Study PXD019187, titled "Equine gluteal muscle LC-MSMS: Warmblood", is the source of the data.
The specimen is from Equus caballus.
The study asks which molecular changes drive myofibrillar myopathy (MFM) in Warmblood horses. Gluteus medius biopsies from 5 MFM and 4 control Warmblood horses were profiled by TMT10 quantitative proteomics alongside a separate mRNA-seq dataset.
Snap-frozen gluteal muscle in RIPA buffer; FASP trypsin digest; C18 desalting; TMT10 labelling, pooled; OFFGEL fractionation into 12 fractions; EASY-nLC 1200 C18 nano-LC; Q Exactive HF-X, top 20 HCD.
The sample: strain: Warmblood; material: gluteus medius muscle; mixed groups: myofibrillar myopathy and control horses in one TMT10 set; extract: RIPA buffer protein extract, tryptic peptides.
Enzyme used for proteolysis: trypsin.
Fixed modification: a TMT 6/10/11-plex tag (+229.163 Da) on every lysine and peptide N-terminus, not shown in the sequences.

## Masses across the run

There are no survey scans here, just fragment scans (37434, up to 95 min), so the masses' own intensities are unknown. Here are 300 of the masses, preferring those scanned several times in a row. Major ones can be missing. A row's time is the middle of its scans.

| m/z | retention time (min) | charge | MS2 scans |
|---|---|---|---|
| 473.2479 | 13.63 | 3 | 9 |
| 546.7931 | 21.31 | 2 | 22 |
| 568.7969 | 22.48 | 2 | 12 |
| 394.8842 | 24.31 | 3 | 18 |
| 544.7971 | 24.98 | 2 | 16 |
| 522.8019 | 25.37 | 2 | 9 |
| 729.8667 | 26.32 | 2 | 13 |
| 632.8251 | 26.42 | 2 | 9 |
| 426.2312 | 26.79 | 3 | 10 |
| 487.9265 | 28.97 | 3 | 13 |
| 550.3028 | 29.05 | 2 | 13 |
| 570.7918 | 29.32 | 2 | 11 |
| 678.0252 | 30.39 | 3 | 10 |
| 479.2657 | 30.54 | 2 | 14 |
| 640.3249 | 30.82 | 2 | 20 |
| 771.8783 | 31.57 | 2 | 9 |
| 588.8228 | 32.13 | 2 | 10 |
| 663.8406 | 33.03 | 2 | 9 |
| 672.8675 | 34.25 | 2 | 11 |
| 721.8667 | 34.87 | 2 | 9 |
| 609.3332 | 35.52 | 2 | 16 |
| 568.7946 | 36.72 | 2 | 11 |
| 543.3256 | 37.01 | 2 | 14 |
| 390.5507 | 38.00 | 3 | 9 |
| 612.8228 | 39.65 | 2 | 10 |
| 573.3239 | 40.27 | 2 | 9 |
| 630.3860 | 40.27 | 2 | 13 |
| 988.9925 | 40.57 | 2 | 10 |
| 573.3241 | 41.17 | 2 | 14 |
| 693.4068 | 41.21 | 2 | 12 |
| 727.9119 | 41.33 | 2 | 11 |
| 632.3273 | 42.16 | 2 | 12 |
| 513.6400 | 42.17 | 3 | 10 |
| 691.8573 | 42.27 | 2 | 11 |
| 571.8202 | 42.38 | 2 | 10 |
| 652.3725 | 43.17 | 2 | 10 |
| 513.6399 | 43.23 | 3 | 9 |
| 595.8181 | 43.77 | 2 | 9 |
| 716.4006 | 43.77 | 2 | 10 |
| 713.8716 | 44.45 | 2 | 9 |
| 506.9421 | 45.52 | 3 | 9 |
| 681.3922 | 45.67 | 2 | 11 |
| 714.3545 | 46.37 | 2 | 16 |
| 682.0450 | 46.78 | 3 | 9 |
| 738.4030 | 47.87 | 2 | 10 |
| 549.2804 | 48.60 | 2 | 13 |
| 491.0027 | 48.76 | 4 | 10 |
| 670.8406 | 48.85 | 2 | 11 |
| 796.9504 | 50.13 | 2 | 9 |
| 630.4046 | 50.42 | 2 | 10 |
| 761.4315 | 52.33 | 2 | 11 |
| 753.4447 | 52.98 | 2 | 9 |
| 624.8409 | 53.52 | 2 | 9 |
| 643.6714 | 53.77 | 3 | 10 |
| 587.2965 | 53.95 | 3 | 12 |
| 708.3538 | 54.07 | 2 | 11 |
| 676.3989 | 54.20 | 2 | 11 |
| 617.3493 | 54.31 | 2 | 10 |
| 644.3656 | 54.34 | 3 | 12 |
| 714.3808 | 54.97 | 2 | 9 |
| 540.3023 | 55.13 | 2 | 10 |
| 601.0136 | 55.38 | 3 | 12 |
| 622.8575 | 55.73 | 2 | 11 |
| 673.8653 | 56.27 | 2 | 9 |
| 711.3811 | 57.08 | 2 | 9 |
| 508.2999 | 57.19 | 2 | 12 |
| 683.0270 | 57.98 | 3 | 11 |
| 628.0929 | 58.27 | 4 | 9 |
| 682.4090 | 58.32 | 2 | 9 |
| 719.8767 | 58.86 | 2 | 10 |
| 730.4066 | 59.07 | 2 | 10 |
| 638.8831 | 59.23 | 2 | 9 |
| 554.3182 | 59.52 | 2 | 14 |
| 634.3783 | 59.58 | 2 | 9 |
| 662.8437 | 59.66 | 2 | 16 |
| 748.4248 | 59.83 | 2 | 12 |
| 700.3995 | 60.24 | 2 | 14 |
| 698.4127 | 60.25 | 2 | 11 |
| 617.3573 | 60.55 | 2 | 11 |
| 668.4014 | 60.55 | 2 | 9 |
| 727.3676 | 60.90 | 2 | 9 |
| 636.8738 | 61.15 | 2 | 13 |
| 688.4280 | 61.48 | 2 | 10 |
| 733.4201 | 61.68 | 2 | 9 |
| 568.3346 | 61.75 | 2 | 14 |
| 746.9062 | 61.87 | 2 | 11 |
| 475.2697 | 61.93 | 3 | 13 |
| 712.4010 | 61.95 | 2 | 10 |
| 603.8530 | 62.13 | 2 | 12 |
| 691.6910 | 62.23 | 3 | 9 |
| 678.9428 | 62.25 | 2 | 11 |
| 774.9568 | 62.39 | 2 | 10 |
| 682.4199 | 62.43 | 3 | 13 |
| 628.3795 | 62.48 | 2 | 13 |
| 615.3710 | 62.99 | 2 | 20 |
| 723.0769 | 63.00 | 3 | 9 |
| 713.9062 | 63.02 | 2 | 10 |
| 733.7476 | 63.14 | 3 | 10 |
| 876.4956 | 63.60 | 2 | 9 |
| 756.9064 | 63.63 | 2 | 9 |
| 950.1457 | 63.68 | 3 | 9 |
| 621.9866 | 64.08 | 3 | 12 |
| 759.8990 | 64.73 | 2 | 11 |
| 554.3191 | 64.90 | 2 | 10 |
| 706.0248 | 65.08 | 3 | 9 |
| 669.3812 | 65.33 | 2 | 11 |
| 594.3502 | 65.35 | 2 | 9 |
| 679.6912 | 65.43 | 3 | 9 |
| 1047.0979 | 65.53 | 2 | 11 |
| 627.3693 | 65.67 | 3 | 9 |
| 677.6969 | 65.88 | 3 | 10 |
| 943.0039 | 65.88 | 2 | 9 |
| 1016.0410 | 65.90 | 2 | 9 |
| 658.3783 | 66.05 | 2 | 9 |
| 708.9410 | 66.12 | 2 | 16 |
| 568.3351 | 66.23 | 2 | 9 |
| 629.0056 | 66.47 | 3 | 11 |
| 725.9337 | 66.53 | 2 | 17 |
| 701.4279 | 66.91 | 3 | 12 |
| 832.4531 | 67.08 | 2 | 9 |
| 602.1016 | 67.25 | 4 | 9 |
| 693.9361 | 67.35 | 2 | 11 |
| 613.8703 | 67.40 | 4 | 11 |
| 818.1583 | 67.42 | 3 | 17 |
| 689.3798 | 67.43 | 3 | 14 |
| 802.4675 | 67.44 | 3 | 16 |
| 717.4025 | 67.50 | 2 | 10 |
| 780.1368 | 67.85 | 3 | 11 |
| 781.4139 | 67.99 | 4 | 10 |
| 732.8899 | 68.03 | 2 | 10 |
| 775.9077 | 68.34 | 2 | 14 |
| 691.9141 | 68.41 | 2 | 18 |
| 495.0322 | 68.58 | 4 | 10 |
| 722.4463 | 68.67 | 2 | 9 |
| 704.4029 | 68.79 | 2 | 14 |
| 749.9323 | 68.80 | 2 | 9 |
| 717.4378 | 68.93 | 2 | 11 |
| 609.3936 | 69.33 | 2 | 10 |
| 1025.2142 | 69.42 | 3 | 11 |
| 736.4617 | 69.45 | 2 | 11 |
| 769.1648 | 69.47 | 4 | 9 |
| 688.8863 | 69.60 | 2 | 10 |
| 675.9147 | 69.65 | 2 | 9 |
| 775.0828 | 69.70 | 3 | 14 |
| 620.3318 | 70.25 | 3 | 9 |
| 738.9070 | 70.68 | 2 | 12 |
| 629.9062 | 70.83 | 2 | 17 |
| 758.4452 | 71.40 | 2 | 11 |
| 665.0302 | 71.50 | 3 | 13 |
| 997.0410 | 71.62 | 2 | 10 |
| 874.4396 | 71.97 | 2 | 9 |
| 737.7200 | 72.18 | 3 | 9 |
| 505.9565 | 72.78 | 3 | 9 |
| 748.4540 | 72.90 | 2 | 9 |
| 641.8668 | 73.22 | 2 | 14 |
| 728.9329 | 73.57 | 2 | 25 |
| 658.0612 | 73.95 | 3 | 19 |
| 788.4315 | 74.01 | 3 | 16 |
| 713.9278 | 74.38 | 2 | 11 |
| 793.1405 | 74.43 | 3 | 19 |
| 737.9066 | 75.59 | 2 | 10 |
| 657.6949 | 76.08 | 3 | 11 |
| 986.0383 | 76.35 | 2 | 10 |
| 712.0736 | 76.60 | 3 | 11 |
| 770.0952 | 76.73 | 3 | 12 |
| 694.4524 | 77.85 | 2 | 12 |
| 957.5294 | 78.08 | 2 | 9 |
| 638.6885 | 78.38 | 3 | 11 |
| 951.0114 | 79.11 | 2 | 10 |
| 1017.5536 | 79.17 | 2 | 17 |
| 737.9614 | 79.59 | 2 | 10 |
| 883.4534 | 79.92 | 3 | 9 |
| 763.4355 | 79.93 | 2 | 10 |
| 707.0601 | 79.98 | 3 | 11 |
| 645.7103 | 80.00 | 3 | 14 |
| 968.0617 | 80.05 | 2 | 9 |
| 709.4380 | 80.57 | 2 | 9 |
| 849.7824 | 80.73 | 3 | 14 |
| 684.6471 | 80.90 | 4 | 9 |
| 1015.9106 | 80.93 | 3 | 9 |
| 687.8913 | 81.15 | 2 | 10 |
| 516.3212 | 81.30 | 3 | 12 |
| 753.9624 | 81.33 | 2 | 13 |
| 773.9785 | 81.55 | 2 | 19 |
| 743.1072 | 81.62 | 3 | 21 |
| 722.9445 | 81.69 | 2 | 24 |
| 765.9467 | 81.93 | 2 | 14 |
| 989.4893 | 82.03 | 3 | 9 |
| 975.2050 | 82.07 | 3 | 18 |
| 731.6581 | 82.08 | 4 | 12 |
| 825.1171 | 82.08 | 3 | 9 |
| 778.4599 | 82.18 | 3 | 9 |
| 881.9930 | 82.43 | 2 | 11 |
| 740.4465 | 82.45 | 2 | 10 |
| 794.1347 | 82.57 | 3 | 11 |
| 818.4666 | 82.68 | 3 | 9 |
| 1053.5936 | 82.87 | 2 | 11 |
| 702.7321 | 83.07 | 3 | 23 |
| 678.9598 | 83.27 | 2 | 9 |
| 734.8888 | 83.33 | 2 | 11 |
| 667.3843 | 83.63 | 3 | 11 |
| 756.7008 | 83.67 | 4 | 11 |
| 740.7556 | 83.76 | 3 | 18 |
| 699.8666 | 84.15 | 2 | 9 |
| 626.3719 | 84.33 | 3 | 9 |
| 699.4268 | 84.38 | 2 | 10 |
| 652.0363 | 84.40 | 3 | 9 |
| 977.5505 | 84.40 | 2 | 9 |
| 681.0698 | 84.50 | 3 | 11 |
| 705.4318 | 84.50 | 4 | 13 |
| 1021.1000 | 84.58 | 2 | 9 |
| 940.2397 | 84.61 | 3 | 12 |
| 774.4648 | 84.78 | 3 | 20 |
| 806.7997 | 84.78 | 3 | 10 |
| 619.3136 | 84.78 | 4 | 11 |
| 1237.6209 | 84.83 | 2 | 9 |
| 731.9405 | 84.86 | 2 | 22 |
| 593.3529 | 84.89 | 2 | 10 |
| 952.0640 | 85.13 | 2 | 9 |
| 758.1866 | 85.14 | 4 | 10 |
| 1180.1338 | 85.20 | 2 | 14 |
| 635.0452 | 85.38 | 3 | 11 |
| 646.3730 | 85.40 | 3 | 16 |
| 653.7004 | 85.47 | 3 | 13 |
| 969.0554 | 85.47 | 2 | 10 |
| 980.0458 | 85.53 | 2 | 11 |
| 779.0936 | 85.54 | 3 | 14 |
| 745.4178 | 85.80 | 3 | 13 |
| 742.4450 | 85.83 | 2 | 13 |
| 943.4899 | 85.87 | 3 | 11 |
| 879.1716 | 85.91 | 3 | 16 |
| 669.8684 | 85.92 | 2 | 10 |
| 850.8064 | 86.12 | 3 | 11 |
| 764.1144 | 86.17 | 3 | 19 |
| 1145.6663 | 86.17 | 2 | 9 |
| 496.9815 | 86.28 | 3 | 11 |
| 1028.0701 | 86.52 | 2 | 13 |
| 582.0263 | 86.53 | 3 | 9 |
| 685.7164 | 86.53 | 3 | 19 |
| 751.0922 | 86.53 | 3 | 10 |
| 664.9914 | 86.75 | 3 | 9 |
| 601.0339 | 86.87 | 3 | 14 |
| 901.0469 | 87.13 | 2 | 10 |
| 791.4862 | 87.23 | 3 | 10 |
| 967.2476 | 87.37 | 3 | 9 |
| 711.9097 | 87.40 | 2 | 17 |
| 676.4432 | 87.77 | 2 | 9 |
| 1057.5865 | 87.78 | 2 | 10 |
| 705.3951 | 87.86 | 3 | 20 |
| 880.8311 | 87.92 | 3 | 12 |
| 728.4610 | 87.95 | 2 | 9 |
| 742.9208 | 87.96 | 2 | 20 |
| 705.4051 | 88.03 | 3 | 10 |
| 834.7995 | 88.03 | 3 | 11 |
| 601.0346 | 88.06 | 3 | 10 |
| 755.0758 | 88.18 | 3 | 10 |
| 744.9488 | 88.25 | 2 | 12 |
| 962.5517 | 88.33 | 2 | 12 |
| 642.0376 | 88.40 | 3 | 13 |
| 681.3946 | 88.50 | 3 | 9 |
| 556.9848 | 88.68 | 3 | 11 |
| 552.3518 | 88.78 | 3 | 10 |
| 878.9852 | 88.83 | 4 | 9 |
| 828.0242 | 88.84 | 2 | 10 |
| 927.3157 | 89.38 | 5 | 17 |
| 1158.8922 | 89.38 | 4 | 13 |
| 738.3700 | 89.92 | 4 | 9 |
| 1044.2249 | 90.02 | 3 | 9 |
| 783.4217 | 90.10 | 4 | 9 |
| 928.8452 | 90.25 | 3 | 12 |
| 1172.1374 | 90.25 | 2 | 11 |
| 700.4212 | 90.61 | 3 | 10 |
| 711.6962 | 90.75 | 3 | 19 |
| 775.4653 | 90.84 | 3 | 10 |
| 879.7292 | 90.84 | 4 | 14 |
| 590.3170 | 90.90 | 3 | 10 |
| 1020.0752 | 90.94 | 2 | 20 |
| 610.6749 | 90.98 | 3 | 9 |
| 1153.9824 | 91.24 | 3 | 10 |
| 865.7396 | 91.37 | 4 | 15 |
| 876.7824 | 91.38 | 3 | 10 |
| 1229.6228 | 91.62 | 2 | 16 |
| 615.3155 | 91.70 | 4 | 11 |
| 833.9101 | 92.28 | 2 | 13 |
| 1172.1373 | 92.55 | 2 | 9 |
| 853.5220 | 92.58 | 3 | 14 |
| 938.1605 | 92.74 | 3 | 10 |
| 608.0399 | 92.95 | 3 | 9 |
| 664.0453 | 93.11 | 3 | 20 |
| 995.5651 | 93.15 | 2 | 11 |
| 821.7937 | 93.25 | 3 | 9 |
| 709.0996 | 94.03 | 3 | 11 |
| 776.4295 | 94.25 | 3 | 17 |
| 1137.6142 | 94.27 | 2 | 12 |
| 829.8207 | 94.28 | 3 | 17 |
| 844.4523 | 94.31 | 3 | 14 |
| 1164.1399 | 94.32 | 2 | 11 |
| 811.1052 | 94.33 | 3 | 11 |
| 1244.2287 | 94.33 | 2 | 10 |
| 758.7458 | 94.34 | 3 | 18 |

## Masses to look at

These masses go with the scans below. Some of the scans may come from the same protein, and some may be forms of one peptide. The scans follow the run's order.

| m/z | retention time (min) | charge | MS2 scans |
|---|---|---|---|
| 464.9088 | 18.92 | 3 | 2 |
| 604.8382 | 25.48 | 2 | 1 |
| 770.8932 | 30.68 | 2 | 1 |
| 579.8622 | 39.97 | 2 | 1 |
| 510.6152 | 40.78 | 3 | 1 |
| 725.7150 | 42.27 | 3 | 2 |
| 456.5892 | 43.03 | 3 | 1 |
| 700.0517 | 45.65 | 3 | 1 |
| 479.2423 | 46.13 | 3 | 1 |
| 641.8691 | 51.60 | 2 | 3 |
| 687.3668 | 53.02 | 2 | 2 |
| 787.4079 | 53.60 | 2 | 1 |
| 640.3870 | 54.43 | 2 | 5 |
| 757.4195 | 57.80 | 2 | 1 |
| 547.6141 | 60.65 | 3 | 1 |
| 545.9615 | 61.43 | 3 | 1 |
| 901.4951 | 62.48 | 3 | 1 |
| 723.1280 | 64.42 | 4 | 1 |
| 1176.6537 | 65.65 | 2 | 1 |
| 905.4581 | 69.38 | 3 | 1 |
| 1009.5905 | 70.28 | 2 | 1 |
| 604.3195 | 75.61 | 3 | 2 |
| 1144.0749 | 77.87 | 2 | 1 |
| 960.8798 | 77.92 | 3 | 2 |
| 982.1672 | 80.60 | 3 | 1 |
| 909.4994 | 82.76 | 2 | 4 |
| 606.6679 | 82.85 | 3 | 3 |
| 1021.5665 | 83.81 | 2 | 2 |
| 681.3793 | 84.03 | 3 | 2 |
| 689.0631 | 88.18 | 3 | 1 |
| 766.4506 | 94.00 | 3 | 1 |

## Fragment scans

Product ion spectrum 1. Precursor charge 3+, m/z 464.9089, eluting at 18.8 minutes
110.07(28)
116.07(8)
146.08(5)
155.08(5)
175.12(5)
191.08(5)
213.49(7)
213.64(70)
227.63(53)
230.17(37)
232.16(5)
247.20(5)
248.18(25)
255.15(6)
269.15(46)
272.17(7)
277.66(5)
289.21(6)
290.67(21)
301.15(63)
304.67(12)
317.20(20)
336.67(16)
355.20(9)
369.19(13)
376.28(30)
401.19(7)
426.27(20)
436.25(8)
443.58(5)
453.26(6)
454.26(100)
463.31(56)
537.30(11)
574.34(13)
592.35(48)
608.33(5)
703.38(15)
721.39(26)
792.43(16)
Peptide: SHM(+15.99)AEESK (very strong)
Protein: Thyroid hormone receptor interactor 10 (TRIP10, A0A3Q2HU88)
Annotation: 454.26 b2, 301.15 b3²⁺, 463.31 y2, 227.63 b2²⁺, 592.35 y3, 230.17 whole tag, 376.28 y1, 110.07 H immonium, 721.39 y4, 317.20 b1, 426.27 a2, 792.43 y5, 336.67 b4²⁺, 703.38 y4-H2O, 574.34 y3-H2O, 537.30 b3-CH4SO, 436.25 b2-H2O, 401.19 b5²⁺, 289.21 a1, 232.16 y2²⁺, 608.33 b4-CH4SO, 443.58 p-CH4SO³⁺

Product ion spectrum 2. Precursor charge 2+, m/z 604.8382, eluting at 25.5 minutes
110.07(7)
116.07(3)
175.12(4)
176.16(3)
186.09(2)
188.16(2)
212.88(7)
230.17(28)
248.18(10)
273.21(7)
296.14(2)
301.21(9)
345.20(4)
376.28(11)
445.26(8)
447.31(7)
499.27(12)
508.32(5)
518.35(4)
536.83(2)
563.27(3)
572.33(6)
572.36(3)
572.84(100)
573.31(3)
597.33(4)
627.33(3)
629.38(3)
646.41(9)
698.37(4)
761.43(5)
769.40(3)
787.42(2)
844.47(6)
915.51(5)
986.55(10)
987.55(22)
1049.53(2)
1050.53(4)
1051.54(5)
Peptide: AM(+15.99)DQAAK (very strong)
Protein: Synuclein gamma (SNCG, A0A9L0TEJ9)
Annotation: 572.84 p-CH4SO²⁺, 230.17 whole tag, 499.27 b3-CH4SO, 376.28 y1, 301.21 b1, 646.41 y4, 273.21 a1, 447.31 y2, 844.47 y6-CH4SO, 761.43 y5, 518.35 y3, 698.37 b5-CH4SO, 629.38 y4-NH3, 627.33 b4-CH4SO, 563.27 b3, 769.40 b6-CH4SO

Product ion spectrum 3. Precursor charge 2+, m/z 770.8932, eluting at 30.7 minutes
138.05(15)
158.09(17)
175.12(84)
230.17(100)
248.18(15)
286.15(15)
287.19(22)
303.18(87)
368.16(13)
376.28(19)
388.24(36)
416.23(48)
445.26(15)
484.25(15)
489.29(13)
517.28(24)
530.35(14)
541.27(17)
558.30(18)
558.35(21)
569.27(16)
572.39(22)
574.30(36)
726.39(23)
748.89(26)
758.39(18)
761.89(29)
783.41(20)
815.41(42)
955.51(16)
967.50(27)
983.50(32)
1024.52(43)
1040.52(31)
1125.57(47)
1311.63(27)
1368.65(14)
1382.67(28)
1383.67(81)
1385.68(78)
Peptide: GETGPSGPAGPTGAR (very strong)
Protein: Collagen type I alpha 1 chain (COL1A1, A0A9L0RB71)
Annotation: 230.17 whole tag, 303.18 y3, 175.12 y1, 416.23 b2, 1125.57 y13, 1024.52 y12, 815.41 b7, 388.24 a2, 574.30 b4, 983.50 b9, 1040.52 b10, 761.89 p-H2O²⁺, 967.50 y11, 517.28 b3, 726.39 y8, 287.19 b1, 783.41 y9, 558.30 y6, 758.39 b6, 541.27 y6-NH3, 158.09 y1-NH3, 955.51 a9, 286.15 y3-NH3, 484.25 y11²⁺, 489.29 a3

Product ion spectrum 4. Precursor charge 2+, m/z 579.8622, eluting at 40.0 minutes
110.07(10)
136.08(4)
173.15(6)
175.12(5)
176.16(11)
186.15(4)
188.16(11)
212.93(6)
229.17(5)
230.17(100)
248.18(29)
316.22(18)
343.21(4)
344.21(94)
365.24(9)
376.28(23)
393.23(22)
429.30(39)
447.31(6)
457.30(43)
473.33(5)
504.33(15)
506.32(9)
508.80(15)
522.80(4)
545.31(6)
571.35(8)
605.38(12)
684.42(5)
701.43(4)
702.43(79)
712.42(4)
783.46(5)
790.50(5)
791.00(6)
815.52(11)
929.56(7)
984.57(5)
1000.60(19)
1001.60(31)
Peptide: NLPTGAK (very strong)
Protein: Myosin-binding protein C, fast-type (MYBPC2, A0A9L0SFH1)
Annotation: 230.17 whole tag, 344.21 b1, 702.43 y5, 457.30 b2, 429.30 a2, 376.28 y1, 316.22 a1, 504.33 y3, 605.38 y4, 815.52 y6, 571.35 p-NH3²⁺, 447.31 y2, 783.46 b6, 684.42 y5-H2O, 712.42 b5, 343.21 y5-NH3²⁺

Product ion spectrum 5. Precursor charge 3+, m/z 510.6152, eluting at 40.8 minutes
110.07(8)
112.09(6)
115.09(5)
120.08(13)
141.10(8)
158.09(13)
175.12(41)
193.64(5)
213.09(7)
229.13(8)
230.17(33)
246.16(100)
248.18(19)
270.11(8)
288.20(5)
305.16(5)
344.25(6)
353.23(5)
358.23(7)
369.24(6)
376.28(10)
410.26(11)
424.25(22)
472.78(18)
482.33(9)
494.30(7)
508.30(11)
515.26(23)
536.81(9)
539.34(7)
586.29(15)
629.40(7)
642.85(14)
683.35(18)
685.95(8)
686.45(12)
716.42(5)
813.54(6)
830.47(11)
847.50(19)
Peptide: RIFSNPAGPDAR (very strong)
Protein: Phosphoethanolamine/phosphocholine phosphatase (PHOSPHO1, F6XQJ9)
Annotation: 246.16 y2, 175.12 y1, 230.17 whole tag, 515.26 y5, 424.25 b5²⁺, 847.50 b5, 683.35 y7, 472.78 b6²⁺, 586.29 y6, 642.85 b10²⁺, 120.08 F immonium, 158.09 y1-NH3, 508.30 b7²⁺, 830.47 b5-NH3, 536.81 b8²⁺, 482.33 b2-NH3, 270.11 internal GPD, 229.13 y2-NH3, 629.40 b3-NH3, 213.09 internal PD, 358.23 b4-H2O²⁺, 112.09 R-NH3 immonium, 193.64 b1²⁺, 716.42 b4-NH3

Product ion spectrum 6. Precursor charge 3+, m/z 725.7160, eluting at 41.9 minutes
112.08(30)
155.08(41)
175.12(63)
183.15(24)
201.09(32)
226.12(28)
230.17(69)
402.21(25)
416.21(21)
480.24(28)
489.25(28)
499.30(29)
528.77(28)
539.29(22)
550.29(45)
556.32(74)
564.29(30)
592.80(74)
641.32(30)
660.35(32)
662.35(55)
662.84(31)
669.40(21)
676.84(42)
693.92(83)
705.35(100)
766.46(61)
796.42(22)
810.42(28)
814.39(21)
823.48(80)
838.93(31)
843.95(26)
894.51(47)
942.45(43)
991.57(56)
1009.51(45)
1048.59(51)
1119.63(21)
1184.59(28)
Peptide: SGDRGEAGPAGPAGPIGPVGAR (very strong)
Protein: Collagen type I alpha 1 chain (COL1A1, A0A9L0RB71)
Annotation: 705.35 b14²⁺, 823.48 y9, 556.32 y6, 592.80 b11²⁺, 230.17 whole tag, 175.12 y1, 766.46 y8, 991.57 y11, 1048.59 y12, 894.51 y10, 942.45 b8-NH3, 676.84 b13²⁺, 155.08 internal GP, 201.09 internal EA, 838.93 b17²⁺, 564.29 b10²⁺, 641.32 b12²⁺, 499.30 y5, 810.42 b16²⁺, 528.77 b9²⁺, 489.25 b3, 1184.59 b11, 480.24 b8²⁺, 226.12 internal AGP, 843.95 y19²⁺, 539.29 y6-NH3, 814.39 b6-NH3, 1119.63 y13, 416.21 b6²⁺, 669.40 y7

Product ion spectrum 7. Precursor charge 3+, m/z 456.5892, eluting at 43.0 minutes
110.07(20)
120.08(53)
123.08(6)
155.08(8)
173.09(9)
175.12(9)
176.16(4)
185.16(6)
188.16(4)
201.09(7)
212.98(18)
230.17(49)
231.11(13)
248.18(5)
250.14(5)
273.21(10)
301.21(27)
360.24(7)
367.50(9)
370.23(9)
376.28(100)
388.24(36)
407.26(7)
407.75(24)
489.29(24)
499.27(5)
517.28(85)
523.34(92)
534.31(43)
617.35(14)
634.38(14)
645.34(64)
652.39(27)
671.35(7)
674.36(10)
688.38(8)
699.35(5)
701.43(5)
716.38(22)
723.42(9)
Peptide: ASEQAEFK (very strong)
Protein: Myosin-binding protein C, fast-type (MYBPC2, A0A9L0SFH1)
Annotation: 376.28 y1, 523.34 y2, 517.28 b3, 645.34 b4, 120.08 F immonium, 230.17 whole tag, 388.24 b2, 652.39 y3, 301.21 b1, 489.29 a3, 716.38 b5, 617.35 a4, 634.38 y3-H2O, 273.21 a1, 723.42 y4, 173.09 internal AE-CO, 370.23 b2-H2O, 688.38 a5, 360.24 a2, 201.09 internal AE, 699.35 b5-NH3, 499.27 b3-H2O

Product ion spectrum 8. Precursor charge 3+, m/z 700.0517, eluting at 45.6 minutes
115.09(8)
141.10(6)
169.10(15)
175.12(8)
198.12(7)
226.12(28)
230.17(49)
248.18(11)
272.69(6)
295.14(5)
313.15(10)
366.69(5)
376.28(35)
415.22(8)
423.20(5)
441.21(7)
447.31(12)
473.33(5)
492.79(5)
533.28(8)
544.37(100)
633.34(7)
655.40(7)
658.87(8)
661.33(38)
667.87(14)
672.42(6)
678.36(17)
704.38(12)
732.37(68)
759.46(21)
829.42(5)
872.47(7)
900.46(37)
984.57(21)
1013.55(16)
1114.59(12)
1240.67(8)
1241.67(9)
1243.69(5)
Peptide: DSTQAPAITPQSQPAK (very strong)
Protein: Carnitine O-palmitoyltransferase 2, mitochondrial (CPT2, F6XKH9)
Annotation: 544.37 y3, 732.37 b5, 230.17 whole tag, 661.33 b4, 900.46 b7, 376.28 y1, 226.12 internal PQ, 759.46 y5, 984.57 y7, 1013.55 b8, 169.10 internal AP, 1114.59 b9, 447.31 y2, 704.38 a5, 313.15 internal PQS, 533.28 b3, 441.21 internal PQSQ, 198.12 internal PQ-CO, 872.47 a7, 633.34 a4, 655.40 y4-NH3, 272.69 y3²⁺, 141.10 internal AP-CO, 672.42 y4, 492.79 y7²⁺, 829.42 b6, 295.14 internal PQS-H2O

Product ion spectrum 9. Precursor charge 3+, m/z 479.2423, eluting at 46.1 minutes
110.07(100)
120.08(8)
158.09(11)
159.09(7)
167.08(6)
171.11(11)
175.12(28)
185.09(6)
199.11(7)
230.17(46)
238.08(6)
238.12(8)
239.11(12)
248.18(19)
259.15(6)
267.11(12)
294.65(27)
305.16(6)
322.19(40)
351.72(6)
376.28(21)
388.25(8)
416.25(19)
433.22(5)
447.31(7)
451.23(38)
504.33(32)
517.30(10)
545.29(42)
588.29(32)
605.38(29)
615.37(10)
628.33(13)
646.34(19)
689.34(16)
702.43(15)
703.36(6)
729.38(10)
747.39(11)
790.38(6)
Peptide: WETTTHEFR (very strong)
Protein: Transport and golgi organization 2 homolog (TANGO2, H9GZU4)
Annotation: 110.07 H immonium, 230.17 whole tag, 545.29 b2, 322.19 y2, 451.23 y3, 588.29 y4, 175.12 y1, 294.65 y4²⁺, 416.25 b1, 646.34 b3, 689.34 y5, 628.33 b3-H2O, 239.11 internal TH, 267.11 internal HE, 747.39 b4, 158.09 y1-NH3, 729.38 b4-H2O, 517.30 a2, 120.08 F immonium, 388.25 a1, 159.09 W immonium, 790.38 y6, 305.16 y2-NH3, 433.22 y3-H2O

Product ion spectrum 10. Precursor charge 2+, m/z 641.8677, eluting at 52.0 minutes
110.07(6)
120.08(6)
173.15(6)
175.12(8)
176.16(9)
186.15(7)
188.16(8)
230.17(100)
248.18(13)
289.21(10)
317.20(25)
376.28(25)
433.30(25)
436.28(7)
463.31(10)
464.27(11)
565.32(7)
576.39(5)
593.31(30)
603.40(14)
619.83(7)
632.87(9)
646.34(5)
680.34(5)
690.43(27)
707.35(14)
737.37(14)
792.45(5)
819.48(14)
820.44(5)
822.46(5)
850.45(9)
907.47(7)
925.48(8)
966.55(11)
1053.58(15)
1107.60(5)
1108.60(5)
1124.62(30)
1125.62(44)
Peptide: SFESGIGK (strong)
Protein: Carnitine O-palmitoyltransferase 2, mitochondrial (CPT2, F6XKH9)
Annotation: 230.17 whole tag, 593.31 b3, 690.43 y5, 376.28 y1, 317.20 b1, 433.30 y2, 819.48 y6, 737.37 b5, 603.40 y4, 464.27 b2, 966.55 y7, 289.21 a1, 632.87 p-H2O²⁺, 850.45 b6, 907.47 b7, 436.28 a2, 565.32 a3, 120.08 F immonium, 680.34 b4, 822.46 a6

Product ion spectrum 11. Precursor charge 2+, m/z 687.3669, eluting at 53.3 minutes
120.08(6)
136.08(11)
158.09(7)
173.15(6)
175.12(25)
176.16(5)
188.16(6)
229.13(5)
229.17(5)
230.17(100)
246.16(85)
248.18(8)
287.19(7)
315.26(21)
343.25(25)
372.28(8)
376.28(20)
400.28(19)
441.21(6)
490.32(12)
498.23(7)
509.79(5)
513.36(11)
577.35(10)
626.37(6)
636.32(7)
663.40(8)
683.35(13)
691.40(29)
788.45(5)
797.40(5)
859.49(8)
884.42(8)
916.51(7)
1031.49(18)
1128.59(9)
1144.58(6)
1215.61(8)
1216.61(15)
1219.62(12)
Relative to scan 5, the neutral mass is about 156.10 Da lighter. Shared peaks include scan 5's y1, y2 and y7. Shifted by that mass: scan 5's b5 to 691.40 (b4 here).
Peptide: IFSNPAGPDAR (very strong)
Protein: Phosphoethanolamine/phosphocholine phosphatase (PHOSPHO1, F6XQJ9)
Annotation: 230.17 whole tag, 246.16 y2, 691.40 b4, 175.12 y1, 343.25 b1, 315.26 a1, 1031.49 y10, 683.35 y7, 490.32 b2, 577.35 b3, 1128.59 b9, 663.40 a4, 859.49 b6, 884.42 y9, 158.09 y1-NH3, 498.23 y5-NH3, 916.51 b7, 120.08 F immonium, 441.21 y4-NH3, 788.45 b5, 229.13 y2-NH3, 797.40 y8

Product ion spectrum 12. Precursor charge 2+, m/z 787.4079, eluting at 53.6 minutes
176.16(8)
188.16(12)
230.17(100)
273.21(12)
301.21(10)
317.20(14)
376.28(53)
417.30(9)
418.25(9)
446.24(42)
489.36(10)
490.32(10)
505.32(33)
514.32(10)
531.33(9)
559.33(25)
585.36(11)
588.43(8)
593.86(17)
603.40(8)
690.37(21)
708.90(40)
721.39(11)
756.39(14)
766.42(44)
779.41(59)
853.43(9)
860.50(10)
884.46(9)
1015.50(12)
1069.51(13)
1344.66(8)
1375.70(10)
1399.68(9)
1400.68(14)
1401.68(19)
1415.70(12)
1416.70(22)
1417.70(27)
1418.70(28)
Peptide: SEIMYTDEK (very strong)
Protein: Lipocalin/cytosolic fatty-acid binding domain-containing protein (LOC100050100, A0A9L0RPN5)
Annotation: 230.17 whole tag, 376.28 y1, 446.24 b2, 505.32 y2, 559.33 b3, 690.37 b4, 317.20 b1, 1069.51 b7, 1015.50 y6, 721.39 y4, 853.43 b5, 531.33 a3, 884.46 y5, 418.25 a2

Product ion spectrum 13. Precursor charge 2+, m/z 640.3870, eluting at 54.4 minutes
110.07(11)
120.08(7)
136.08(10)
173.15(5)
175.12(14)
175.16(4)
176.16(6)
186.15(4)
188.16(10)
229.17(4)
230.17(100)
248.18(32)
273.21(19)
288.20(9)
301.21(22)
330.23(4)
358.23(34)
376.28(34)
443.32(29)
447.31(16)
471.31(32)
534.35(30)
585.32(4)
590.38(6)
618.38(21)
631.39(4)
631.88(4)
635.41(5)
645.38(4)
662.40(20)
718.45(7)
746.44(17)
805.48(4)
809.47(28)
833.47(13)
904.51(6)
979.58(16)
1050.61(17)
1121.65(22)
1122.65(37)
Peptide: SSLQTSAK (strong)
Protein: Tripartite motif-containing protein 66 (TRIM66, F6XIG9)
Annotation: 230.17 whole tag, 376.28 y1, 534.35 y3, 618.38 y4-NH3, 746.44 b5, 447.31 y2, 833.47 b6, 718.45 a5, 904.51 b7, 635.41 y4, 631.39 p-H2O²⁺, 645.38 b4, 805.48 a6, 631.88 p-NH3²⁺

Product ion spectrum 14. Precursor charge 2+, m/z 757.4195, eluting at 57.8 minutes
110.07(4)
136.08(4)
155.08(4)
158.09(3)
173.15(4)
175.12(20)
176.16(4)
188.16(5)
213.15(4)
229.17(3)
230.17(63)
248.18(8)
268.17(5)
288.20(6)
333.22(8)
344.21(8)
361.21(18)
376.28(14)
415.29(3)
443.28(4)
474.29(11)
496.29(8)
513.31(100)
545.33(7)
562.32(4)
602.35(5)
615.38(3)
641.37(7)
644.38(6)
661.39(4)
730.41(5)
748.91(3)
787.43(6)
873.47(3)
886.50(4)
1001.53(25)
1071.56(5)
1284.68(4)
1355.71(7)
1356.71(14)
Peptide: MLAGQGVDPGLAR (very strong)
Protein: Thymidine phosphorylase (TYMP, A0A9L0T2D6)
Annotation: 513.31 y5, 230.17 whole tag, 1001.53 b8, 175.12 y1, 361.21 b1, 474.29 b2, 333.22 a1, 496.29 y5-NH3, 545.33 b3, 787.43 b6, 730.41 b5, 268.17 internal PGL, 602.35 b4, 155.08 internal PG, 886.50 b7, 158.09 y1-NH3, 748.91 p-NH3²⁺

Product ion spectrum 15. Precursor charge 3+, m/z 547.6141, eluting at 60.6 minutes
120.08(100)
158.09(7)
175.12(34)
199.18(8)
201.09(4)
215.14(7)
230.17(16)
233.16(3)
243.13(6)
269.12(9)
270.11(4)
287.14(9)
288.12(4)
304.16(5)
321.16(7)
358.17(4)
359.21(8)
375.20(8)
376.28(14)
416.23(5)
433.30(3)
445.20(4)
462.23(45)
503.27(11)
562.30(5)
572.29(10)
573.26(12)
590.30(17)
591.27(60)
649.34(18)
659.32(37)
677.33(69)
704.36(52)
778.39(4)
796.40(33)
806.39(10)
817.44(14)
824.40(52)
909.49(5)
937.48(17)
Peptide: EGSSSFLIESAER (very strong)
Protein: Myosin-binding protein C, fast-type (MYBPC2, A0A9L0SFH1)
Annotation: 120.08 F immonium, 677.33 b5, 591.27 y5, 704.36 y6, 824.40 b6, 462.23 y4, 659.32 b5-H2O, 175.12 y1, 796.40 a6, 649.34 a5, 590.30 b4, 937.48 b7, 230.17 whole tag, 817.44 y7, 573.26 y5-H2O, 503.27 b3, 572.29 b4-H2O, 806.39 b6-H2O, 287.14 y2-NH3, 359.21 b1, 375.20 y3, 215.14 internal IE-CO, 158.09 y1-NH3, 243.13 internal IE, 416.23 b2, 304.16 y2, 562.30 a4, 909.49 a7, 445.20 y4-NH3, 201.09 internal AE, 288.12 internal ESA, 270.11 internal ESA-H2O, 358.17 y3-NH3

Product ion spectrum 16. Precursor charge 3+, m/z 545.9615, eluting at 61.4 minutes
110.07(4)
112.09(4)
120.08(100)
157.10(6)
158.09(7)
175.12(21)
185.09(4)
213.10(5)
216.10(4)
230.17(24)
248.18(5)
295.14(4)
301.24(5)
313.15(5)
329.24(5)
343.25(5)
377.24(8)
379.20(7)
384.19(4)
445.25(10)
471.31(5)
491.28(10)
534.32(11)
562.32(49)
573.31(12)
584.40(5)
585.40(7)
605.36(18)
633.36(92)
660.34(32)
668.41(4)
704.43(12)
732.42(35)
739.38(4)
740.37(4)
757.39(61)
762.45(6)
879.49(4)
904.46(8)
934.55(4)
Peptide: FGGAAVFPSQAQAR (very strong)
Protein: Thymidine phosphorylase (TYMP, A0A9L0T2D6)
Annotation: 120.08 F immonium, 633.36 b5, 757.39 y7, 562.32 b4, 732.42 b6, 660.34 y6, 230.17 whole tag, 175.12 y1, 605.36 a5, 704.43 a6, 573.31 y5, 534.32 a4, 445.25 y4, 491.28 b3, 377.24 b1, 904.46 y8, 379.20 y7²⁺, 158.09 y1-NH3, 157.10 internal PS-CO, 313.15 internal PSQ, 185.09 internal PS, 879.49 b7, 295.14 internal PSQ-H2O, 216.10 internal SQ, 740.37 y7-NH3, 739.38 y7-H2O, 112.09 R-NH3 immonium, 384.19 internal PSQA

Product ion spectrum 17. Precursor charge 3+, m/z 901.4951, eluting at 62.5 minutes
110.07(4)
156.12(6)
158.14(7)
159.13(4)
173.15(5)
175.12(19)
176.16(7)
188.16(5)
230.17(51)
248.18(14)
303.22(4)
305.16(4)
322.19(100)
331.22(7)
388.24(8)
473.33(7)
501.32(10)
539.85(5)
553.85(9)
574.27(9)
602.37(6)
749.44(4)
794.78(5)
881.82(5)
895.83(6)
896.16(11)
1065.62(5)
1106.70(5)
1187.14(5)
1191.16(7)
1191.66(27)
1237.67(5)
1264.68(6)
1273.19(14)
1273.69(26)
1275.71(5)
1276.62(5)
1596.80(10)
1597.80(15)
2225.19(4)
Peptide: TGITFKPFEYKEHDFR (very strong)
Protein: Myosin-binding protein C, fast-type (MYBPC2, A0A9L0SFH1)
Annotation: 322.19 y2, 230.17 whole tag, 175.12 y1, 1597.80 y10 M+1, 896.16 p-NH3³⁺ M+1, 1596.80 y10, 501.32 b3, 553.85 b6²⁺, 574.27 y4, 388.24 b2, 331.22 b1, 1191.16 b14²⁺, 473.33 a3, 602.37 b4, 895.83 p-NH3³⁺, 1106.70 b6, 110.07 H immonium, 305.16 y2-NH3, 749.44 b5, 303.22 a1

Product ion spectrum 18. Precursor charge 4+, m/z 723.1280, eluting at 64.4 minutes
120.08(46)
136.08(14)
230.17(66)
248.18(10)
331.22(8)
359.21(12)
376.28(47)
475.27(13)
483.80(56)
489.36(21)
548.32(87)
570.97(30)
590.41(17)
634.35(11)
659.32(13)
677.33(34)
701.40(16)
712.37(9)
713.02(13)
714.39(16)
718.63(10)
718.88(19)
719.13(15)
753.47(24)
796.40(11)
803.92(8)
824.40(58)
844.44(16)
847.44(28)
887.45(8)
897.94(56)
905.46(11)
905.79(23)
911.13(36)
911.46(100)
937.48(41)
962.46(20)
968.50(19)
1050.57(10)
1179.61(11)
Compared with scan 15, this peptide measures about 1248.66 Da heavier. Shared peaks include that scan's b1, b5, b6 and b7.
Peptide: EGSSSFLIESAERGDEGRYTIK (very strong)
Protein: Myosin-binding protein C, fast-type (MYBPC2, A0A9L0SFH1)
Annotation: 911.46 y14-H2O²⁺, 548.32 y7²⁺, 230.17 whole tag, 824.40 b6, 897.94 b15²⁺, 483.80 y6²⁺, 376.28 y1, 120.08 F immonium, 937.48 b7, 677.33 b5, 570.97 y13³⁺, 847.44 y13-NH3²⁺, 753.47 y4, 489.36 y2, 962.46 b16²⁺, 718.88 p-NH3⁴⁺, 968.50 y15-NH3²⁺, 590.41 y3, 844.44 y21³⁺, 719.13 p-NH3⁴⁺ M+1, 136.08 Y immonium, 475.27 y10³⁺, 713.02 b18³⁺, 659.32 b5-H2O, 359.21 b1, 634.35 y9²⁺, 796.40 a6, 1179.61 b9, 718.63 p-H2O⁴⁺, 1050.57 b8, 803.92 y12-NH3²⁺, 331.22 a1

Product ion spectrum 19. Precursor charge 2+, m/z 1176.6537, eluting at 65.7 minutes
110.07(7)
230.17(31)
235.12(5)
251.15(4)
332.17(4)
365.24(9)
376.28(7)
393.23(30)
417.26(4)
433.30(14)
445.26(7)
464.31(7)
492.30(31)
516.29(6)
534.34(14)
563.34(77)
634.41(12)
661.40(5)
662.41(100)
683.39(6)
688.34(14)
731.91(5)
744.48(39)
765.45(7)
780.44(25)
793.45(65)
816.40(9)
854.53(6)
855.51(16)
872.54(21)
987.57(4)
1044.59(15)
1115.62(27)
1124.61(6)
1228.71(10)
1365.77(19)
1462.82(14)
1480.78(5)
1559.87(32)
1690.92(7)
Peptide: YVAVMPPHIAGDQPLTGK (very strong)
Protein: Biliverdin reductase B (BLVRB, F7D2D9)
Annotation: 662.41 b4, 563.34 b3, 793.45 b5, 744.48 y5, 1559.87 y13, 492.30 b2, 230.17 whole tag, 393.23 b1, 1115.62 y9, 780.44 y13²⁺, 872.54 y6, 855.51 y6-NH3, 1044.59 y8, 433.30 y2, 534.34 y3, 1462.82 y12, 634.41 a4, 1228.71 y10, 365.24 a1, 110.07 H immonium, 445.26 internal PPHI, 765.45 a5, 1690.92 y14, 464.31 a2, 376.28 y1, 1124.61 b8, 854.53 y6-H2O, 683.39 b11²⁺, 516.29 internal PPHIA, 235.12 internal PH, 1480.78 b12, 731.91 y12²⁺, 251.15 internal HI, 332.17 internal PPH

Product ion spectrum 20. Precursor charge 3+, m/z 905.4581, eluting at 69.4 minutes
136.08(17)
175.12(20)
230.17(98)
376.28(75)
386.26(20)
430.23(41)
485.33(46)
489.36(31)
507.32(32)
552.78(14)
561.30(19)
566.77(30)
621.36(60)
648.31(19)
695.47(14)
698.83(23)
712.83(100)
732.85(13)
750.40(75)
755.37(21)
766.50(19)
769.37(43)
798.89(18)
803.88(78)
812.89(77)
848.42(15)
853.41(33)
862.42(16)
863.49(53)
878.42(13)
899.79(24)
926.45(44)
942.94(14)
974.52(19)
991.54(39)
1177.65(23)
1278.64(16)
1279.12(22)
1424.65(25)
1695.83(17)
Peptide: EAARSDSGEYELSVQIENMK (very strong)
Protein: Myosin-binding protein C, fast-type (MYBPC2, A0A9L0SFH1)
Annotation: 712.83 b11²⁺, 230.17 whole tag, 803.88 b13-H2O²⁺, 812.89 b13²⁺, 750.40 y4, 376.28 y1, 621.36 y3, 863.49 y5, 926.45 b15²⁺, 769.37 b12²⁺, 430.23 b6²⁺, 991.54 y6, 853.41 b14-H2O²⁺, 507.32 y2, 566.77 b9²⁺, 1424.65 b11, 899.79 p-NH3³⁺, 1177.65 y8, 974.52 y6-NH3, 648.31 b10²⁺, 136.08 Y immonium, 862.42 b14²⁺

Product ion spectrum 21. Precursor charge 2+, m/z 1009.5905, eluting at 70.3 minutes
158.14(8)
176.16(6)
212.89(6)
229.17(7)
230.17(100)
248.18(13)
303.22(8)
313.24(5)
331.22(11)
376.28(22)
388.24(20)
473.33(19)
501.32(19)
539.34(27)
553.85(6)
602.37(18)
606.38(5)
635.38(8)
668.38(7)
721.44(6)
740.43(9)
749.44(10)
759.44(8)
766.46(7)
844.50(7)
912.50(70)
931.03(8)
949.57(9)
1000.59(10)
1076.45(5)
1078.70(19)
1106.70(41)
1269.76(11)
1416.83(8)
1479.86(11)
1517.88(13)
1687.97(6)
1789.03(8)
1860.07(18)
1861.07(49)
Compared with scan 17, the neutral mass is about 684.30 Da lighter. Shared peaks include that scan's b1, b2, b3, b4, b5, b6 and b6²⁺. Moved by the same mass: scan 17's y10 to 912.50 (y5 here).
Peptide: TGITFKPFEYK (very strong)
Protein: Myosin-binding protein C, fast-type (MYBPC2, A0A9L0SFH1)
Annotation: 230.17 whole tag, 912.50 y5, 1106.70 b6, 539.34 y2, 376.28 y1, 388.24 b2, 501.32 b3, 1078.70 a6, 473.33 a3, 602.37 b4, 1517.88 y8, 1479.86 b9, 331.22 b1, 1269.76 y6, 749.44 b5, 1000.59 p-H2O²⁺, 740.43 b9²⁺, 635.38 y6²⁺, 303.22 a1, 759.44 y8²⁺, 1416.83 y7, 668.38 y3, 844.50 y10²⁺, 1687.97 y10, 553.85 b6²⁺, 721.44 a5, 606.38 internal TFK

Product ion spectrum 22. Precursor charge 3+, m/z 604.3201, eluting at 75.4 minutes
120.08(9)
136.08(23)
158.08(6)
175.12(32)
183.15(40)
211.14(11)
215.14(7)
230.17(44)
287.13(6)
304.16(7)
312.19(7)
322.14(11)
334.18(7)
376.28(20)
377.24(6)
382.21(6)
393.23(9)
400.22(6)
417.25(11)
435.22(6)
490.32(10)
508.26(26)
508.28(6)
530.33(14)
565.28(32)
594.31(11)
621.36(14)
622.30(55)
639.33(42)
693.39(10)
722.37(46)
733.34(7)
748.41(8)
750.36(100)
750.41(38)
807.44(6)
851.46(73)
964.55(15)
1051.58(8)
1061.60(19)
Peptide: YDGGQPLTGYLLER (very strong)
Protein: Myosin-binding protein C, fast-type (MYBPC2, A0A9L0SFH1)
Annotation: 750.36 b5, 851.46 y7, 622.30 b4, 722.37 a5, 230.17 whole tag, 183.15 internal PL-CO, 750.41 y6, 565.28 b3, 175.12 y1, 508.26 b2, 136.08 Y immonium, 1061.60 y9, 964.55 y8, 530.33 y4, 417.25 y3, 211.14 internal PL, 322.14 internal TGY, 594.31 a4, 693.39 y5, 393.23 b1, 215.14 internal LT, 733.34 b5-NH3, 334.18 internal GYL, 304.16 y2, 312.19 internal PLT, 400.22 y3-NH3, 435.22 internal LTGY, 287.13 y2-NH3

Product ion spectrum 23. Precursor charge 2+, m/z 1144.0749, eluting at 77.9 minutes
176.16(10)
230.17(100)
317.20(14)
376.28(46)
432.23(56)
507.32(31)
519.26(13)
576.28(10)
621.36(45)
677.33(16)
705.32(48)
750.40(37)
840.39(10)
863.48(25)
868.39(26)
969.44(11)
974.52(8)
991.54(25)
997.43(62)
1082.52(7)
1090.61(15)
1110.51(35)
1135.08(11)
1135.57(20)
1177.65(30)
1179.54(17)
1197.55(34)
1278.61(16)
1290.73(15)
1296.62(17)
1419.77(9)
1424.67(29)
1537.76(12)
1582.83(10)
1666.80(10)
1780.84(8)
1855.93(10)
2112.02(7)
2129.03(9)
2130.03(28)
Compared with scan 20, this peptide measures about 427.22 Da lighter. The peaks in common include that scan's y1, y2, y3, y4, y5, y6 and y8. Shifted by that mass: scan 20's b11 to 997.43 (b7 here).
Peptide: SDSGEYELSVQIENMK (very strong)
Protein: Myosin-binding protein C, fast-type (MYBPC2, A0A9L0SFH1)
Annotation: 230.17 whole tag, 997.43 b7, 432.23 b2, 705.32 b5, 376.28 y1, 621.36 y3, 750.40 y4, 1110.51 b8, 1197.55 b9, 507.32 y2, 1177.65 y8, 1424.67 b11, 868.39 b6, 863.48 y5, 991.54 y6, 1135.57 p-NH3²⁺, 1179.54 b9-H2O, 1296.62 b10, 1278.61 b10-H2O, 677.33 a5, 1290.73 y9, 1090.61 y7, 317.20 b1, 519.26 b3, 1537.76 b12, 1135.08 p-H2O²⁺, 969.44 a7, 1666.80 b13, 1582.83 y11, 840.39 a6, 1855.93 y14, 576.28 b4, 1419.77 y10, 974.52 y6-NH3, 1780.84 b14, 1082.52 a8

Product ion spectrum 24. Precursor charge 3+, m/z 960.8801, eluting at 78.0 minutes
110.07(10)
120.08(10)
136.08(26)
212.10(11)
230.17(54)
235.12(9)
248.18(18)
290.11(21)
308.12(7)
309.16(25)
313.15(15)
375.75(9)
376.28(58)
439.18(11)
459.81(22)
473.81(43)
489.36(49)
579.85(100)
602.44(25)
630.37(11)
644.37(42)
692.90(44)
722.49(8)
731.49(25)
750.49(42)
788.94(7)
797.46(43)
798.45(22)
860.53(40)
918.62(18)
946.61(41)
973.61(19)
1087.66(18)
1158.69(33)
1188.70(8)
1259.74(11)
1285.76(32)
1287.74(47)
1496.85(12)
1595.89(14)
Peptide: YKPVPDEPPNPTNIEEILK (very strong)
Protein: Tropomodulin 4 (TMOD4, F6ZCV2)
Annotation: 579.85 b6²⁺, 376.28 y1, 230.17 whole tag, 489.36 y2, 1287.74 b7, 692.90 b8²⁺, 797.46 y12²⁺, 473.81 b4²⁺, 750.49 b2, 644.37 b7²⁺, 946.61 b4, 860.53 y5, 1158.69 b6, 1285.76 y9, 136.08 Y immonium, 309.16 internal PPN, 731.49 y4, 602.44 y3, 798.45 b10²⁺, 973.61 y6, 918.62 a4, 1087.66 y7, 313.15 internal NPT, 1595.89 b10, 1496.85 y11, 1259.74 a7, 212.10 internal PN, 439.18 internal PDEP, 375.75 b2²⁺, 722.49 a2, 1188.70 y8, 788.94 y12-NH3²⁺

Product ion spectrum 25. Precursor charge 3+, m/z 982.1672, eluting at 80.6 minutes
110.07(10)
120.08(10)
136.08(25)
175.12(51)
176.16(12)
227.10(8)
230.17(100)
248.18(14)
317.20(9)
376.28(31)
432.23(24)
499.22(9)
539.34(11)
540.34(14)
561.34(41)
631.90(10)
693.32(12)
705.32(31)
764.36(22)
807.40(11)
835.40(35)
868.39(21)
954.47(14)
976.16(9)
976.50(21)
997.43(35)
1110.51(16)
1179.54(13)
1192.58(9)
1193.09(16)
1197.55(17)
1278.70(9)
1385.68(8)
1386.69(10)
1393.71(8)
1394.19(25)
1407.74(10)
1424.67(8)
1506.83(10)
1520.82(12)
Compared with scan 23, the neutral mass is about 657.34 Da heavier. Shared peaks include that scan's b1, b2, b5, b6, b7, b8, b9 and b11. Moved by the same mass: that scan's y3 to 1278.70 (y9 here), y4 to 1407.74 (y10 here), y5 to 1520.82 (y11 here).
Peptide: SDSGEYELSVQIENMKDTATIR (very strong)
Protein: Myosin-binding protein C, fast-type (MYBPC2, A0A9L0SFH1)
Annotation: 230.17 whole tag, 175.12 y1, 561.34 y5, 997.43 b7, 705.32 b5, 136.08 Y immonium, 432.23 b2, 976.50 p-NH3³⁺, 868.39 b6, 1197.55 b9, 1193.09 b17²⁺ M+1, 1110.51 b8, 1179.54 b9-H2O, 1520.82 y11, 1407.74 y10, 317.20 b1, 976.16 p-H2O³⁺, 1278.70 y9, 1192.58 b17²⁺, 1424.67 b11

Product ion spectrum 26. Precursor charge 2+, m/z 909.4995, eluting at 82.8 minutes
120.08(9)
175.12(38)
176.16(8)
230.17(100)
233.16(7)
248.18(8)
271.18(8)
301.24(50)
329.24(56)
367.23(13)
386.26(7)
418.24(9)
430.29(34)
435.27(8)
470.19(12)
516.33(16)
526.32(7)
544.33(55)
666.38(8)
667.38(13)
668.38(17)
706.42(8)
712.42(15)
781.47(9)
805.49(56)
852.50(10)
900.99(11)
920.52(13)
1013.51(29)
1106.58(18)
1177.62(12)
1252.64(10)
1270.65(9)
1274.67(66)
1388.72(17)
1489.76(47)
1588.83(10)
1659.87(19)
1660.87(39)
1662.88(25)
Peptide: VTNPAGEDVASIFLR (very strong)
Protein: Myosin-binding protein C, fast-type (MYBPC2, A0A9L0SFH1)
Annotation: 230.17 whole tag, 1274.67 y12, 805.49 y7, 329.24 b1, 544.33 b3, 301.24 a1, 1489.76 y14, 175.12 y1, 430.29 b2, 1013.51 b8, 1106.58 y10, 1388.72 y13, 516.33 a3, 712.42 b5, 920.52 y8, 470.19 internal PAGED, 1177.62 y11, 900.99 p-NH3²⁺, 1252.64 b11-H2O, 120.08 F immonium, 418.24 y3-NH3, 1270.65 b11, 271.18 y2-NH3, 706.42 y6, 435.27 y3, 526.32 b3-H2O

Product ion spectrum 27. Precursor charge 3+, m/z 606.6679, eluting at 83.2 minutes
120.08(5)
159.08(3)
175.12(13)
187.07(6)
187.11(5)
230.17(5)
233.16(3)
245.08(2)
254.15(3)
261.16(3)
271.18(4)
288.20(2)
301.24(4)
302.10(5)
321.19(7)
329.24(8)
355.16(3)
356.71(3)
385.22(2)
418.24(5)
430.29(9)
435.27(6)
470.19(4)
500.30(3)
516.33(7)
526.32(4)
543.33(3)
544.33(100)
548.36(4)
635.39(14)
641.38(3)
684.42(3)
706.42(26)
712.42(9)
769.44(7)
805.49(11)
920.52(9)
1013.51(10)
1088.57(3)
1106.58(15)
The same neutral mass as scan 26, at another charge and at about the same time. Shared peaks include that scan's b5, b8, y1, y3, y6, y7, y8 and y10.
Peptide: VTNPAGEDVASIFLR (very strong)
Protein: Myosin-binding protein C, fast-type (MYBPC2, A0A9L0SFH1)
Annotation: 544.33 b3, 706.42 y6, 1106.58 y10, 635.39 y5, 175.12 y1, 805.49 y7, 1013.51 b8, 712.42 b5, 920.52 y8, 430.29 b2, 329.24 b1, 769.44 b6, 516.33 a3, 187.07 internal GE, 435.27 y3, 302.10 internal GED, 120.08 F immonium, 418.24 y3-NH3, 230.17 whole tag, 526.32 b3-H2O, 548.36 y4, 301.24 a1, 271.18 y2-NH3, 470.19 internal PAGED, 233.16 internal IF-CO, 355.16 internal PAGE, 261.16 internal IF, 159.08 internal AS, 641.38 b4, 1088.57 y10-H2O, 684.42 a5, 288.20 y2, 245.08 internal ED

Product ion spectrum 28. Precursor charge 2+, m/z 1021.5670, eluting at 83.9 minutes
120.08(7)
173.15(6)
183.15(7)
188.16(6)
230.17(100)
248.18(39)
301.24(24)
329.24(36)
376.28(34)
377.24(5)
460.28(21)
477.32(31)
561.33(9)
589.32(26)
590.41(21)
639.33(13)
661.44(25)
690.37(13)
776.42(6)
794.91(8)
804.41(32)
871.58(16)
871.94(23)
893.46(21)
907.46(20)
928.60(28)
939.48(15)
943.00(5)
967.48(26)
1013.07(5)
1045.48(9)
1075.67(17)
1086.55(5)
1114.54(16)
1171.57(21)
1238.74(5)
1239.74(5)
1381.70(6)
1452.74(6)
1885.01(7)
Peptide: VMETNYFGPIALTK (very strong)
Protein: Dehydrogenase/reductase SDR family member 7B (DHRS7B, A0A9L0SWW1)
Annotation: 230.17 whole tag, 329.24 b1, 376.28 y1, 804.41 b5, 477.32 y2, 928.60 y7, 589.32 b3, 967.48 b6, 661.44 y4, 301.24 a1, 590.41 y3, 460.28 b2, 1171.57 b8, 1075.67 y8, 871.58 y6, 1114.54 b7, 939.48 a6, 690.37 b4, 561.33 a3, 120.08 F immonium, 776.42 a5, 1381.70 b10, 1452.74 b11, 1086.55 a7, 1239.74 y9 M+1, 1238.74 y9, 1013.07 p-NH3²⁺

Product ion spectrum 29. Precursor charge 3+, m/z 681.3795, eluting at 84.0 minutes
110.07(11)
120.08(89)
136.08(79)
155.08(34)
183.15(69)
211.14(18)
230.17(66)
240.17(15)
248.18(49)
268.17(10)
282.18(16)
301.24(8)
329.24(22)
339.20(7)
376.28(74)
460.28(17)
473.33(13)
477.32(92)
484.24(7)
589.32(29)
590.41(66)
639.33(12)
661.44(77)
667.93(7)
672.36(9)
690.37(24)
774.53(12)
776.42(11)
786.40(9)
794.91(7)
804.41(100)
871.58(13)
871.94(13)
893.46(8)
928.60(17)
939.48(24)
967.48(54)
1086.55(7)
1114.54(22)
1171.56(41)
Same neutral mass as scan 28, at another charge and at about the same time. The peaks in common include scan 28's b7, b8, y1, y2, y3, y4, y6 and y7.
Peptide: VMETNYFGPIALTK (very strong)
Protein: Dehydrogenase/reductase SDR family member 7B (DHRS7B, A0A9L0SWW1)
Annotation: 804.41 b5, 477.32 y2, 120.08 F immonium, 136.08 Y immonium, 661.44 y4, 376.28 y1, 183.15 internal PI-CO, 230.17 whole tag, 590.41 y3, 967.48 b6, 1171.56 b8, 155.08 internal GP, 589.32 b3, 690.37 b4, 939.48 a6, 329.24 b1, 1114.54 b7, 211.14 internal PI, 460.28 b2, 928.60 y7, 282.18 internal PIA, 871.58 y6, 774.53 y5, 776.42 a5, 268.17 internal GPI, 672.36 b4-H2O, 786.40 b5-H2O, 301.24 a1, 1086.55 a7, 339.20 internal GPIA

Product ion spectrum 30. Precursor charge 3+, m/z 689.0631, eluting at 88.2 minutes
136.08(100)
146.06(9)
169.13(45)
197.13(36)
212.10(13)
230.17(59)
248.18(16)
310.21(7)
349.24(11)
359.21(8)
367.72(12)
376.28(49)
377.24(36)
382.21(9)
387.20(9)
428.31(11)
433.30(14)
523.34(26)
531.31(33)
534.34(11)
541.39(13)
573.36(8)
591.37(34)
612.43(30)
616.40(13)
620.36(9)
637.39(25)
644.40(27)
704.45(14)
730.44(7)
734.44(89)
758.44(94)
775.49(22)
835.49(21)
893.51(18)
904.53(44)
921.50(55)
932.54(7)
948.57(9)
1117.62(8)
Peptide: FPGINYPVLTPNFK (very strong)
Protein: Hydroxymethylglutaryl-CoA lyase, mitochondrial (HMGCL, A0A3Q2HV64)
Annotation: 136.08 Y immonium, 758.44 b5, 734.44 y4, 230.17 whole tag, 921.50 b6, 376.28 y1, 169.13 internal PV-CO, 377.24 b1, 197.13 internal PV, 531.31 b3, 644.40 b4, 523.34 y2, 637.39 y3, 835.49 y5, 893.51 a6, 616.40 a4, 212.10 internal PN, 367.72 y4²⁺, 349.24 a1, 382.21 internal PGIN, 948.57 y6, 620.36 y3-NH3, 1117.62 b8, 359.21 y4-NH3²⁺, 310.21 internal PVL, 730.44 a5

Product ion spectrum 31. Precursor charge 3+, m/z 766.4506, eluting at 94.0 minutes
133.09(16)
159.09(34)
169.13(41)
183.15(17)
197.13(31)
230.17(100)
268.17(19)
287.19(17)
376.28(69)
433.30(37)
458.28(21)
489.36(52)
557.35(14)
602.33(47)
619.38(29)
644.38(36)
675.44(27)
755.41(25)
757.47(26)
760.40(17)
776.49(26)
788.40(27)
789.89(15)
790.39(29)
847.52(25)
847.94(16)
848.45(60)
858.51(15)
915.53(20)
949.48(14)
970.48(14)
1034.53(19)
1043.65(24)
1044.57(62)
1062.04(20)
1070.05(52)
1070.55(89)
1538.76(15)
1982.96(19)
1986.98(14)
Peptide: LDVSITGEPLPVATWLK (very strong)
Protein: Myosin-binding protein C, fast-type (MYBPC2, A0A9L0SFH1)
Annotation: 230.17 whole tag, 376.28 y1, 1044.57 b8, 489.36 y2, 644.38 b4, 159.09 W immonium, 675.44 y3, 757.47 b5, 776.49 y4, 847.52 y5, 1043.65 y7, 458.28 b2, 915.53 b7, 268.17 internal PVA, 858.51 b6, 557.35 b3

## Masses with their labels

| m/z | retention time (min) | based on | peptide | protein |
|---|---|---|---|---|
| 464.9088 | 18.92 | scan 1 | SHM(+15.99)AEESK | TRIP10 |
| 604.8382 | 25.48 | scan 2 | AM(+15.99)DQAAK | SNCG |
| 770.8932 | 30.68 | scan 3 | GETGPSGPAGPTGAR | COL1A1 |
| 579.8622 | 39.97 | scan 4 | NLPTGAK | MYBPC2 |
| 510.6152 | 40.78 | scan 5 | RIFSNPAGPDAR | PHOSPHO1 |
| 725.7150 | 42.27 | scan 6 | SGDRGEAGPAGPAGPIGPVGAR | COL1A1 |
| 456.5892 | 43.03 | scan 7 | ASEQAEFK | MYBPC2 |
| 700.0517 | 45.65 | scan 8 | DSTQAPAITPQSQPAK | CPT2 |
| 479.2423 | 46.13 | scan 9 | WETTTHEFR | TANGO2 |
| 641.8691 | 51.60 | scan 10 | SFESGIGK | CPT2 |
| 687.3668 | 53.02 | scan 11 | IFSNPAGPDAR | PHOSPHO1 |
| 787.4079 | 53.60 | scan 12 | SEIMYTDEK | Lipocalin/cytosolic fatty-acid binding domain-containing protein (A0A9L0RPN5) |
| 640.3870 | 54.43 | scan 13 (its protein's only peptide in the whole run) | SSLQTSAK | TRIM66 (rests on one peptide) |
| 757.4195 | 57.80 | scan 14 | MLAGQGVDPGLAR | TYMP |
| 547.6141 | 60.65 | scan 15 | EGSSSFLIESAER | MYBPC2 |
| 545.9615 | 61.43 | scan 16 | FGGAAVFPSQAQAR | TYMP |
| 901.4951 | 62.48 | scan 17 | TGITFKPFEYKEHDFR | MYBPC2 |
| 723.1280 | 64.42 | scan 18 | EGSSSFLIESAERGDEGRYTIK | MYBPC2 |
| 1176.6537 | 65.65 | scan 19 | YVAVMPPHIAGDQPLTGK | BLVRB |
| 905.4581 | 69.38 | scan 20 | EAARSDSGEYELSVQIENMK | MYBPC2 |
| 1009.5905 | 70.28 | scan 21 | TGITFKPFEYK | MYBPC2 |
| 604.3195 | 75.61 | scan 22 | YDGGQPLTGYLLER | MYBPC2 |
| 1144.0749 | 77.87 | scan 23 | SDSGEYELSVQIENMK | MYBPC2 |
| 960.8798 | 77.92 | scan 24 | YKPVPDEPPNPTNIEEILK | TMOD4 |
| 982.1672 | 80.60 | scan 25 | SDSGEYELSVQIENMKDTATIR | MYBPC2 |
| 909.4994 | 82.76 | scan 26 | VTNPAGEDVASIFLR | MYBPC2 |
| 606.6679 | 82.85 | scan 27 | VTNPAGEDVASIFLR | MYBPC2 |
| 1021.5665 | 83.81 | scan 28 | VMETNYFGPIALTK | DHRS7B |
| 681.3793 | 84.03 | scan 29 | VMETNYFGPIALTK | DHRS7B |
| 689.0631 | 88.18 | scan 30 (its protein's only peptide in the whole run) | FPGINYPVLTPNFK | HMGCL (rests on one peptide) |
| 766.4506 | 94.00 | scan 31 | LDVSITGEPLPVATWLK | MYBPC2 |

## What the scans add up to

- Scans 3 and 6: 2 peptides of Collagen type I alpha 1 chain (COL1A1, A0A9L0RB71). These scans cover residues 773-787 and 1054-1075 of its 1455 residues.
- Scans 4, 7, 15, 17, 18, 20, 21, 22, 23, 25, 26, 27 and 31: 12 peptides of Myosin-binding protein C, fast-type (MYBPC2, A0A9L0SFH1). These scans cover residues 494-501, 606-622, 640-676, 706-719, 842-848, 943-968 and 1072-1087 of its 1183 residues.
- Scans 5 and 11: 2 peptides of Phosphoethanolamine/phosphocholine phosphatase (PHOSPHO1, F6XQJ9). These scans cover residues 223-234 of its 360 residues.
- Scans 8 and 10: 2 peptides of Carnitine O-palmitoyltransferase 2, mitochondrial (CPT2, F6XKH9). These scans cover residues 59-66 and 363-378 of its 631 residues.
- Scans 14 and 16: 2 peptides of Thymidine phosphorylase (TYMP, A0A9L0T2D6). These scans cover residues 239-252 and 349-361 of its 585 residues.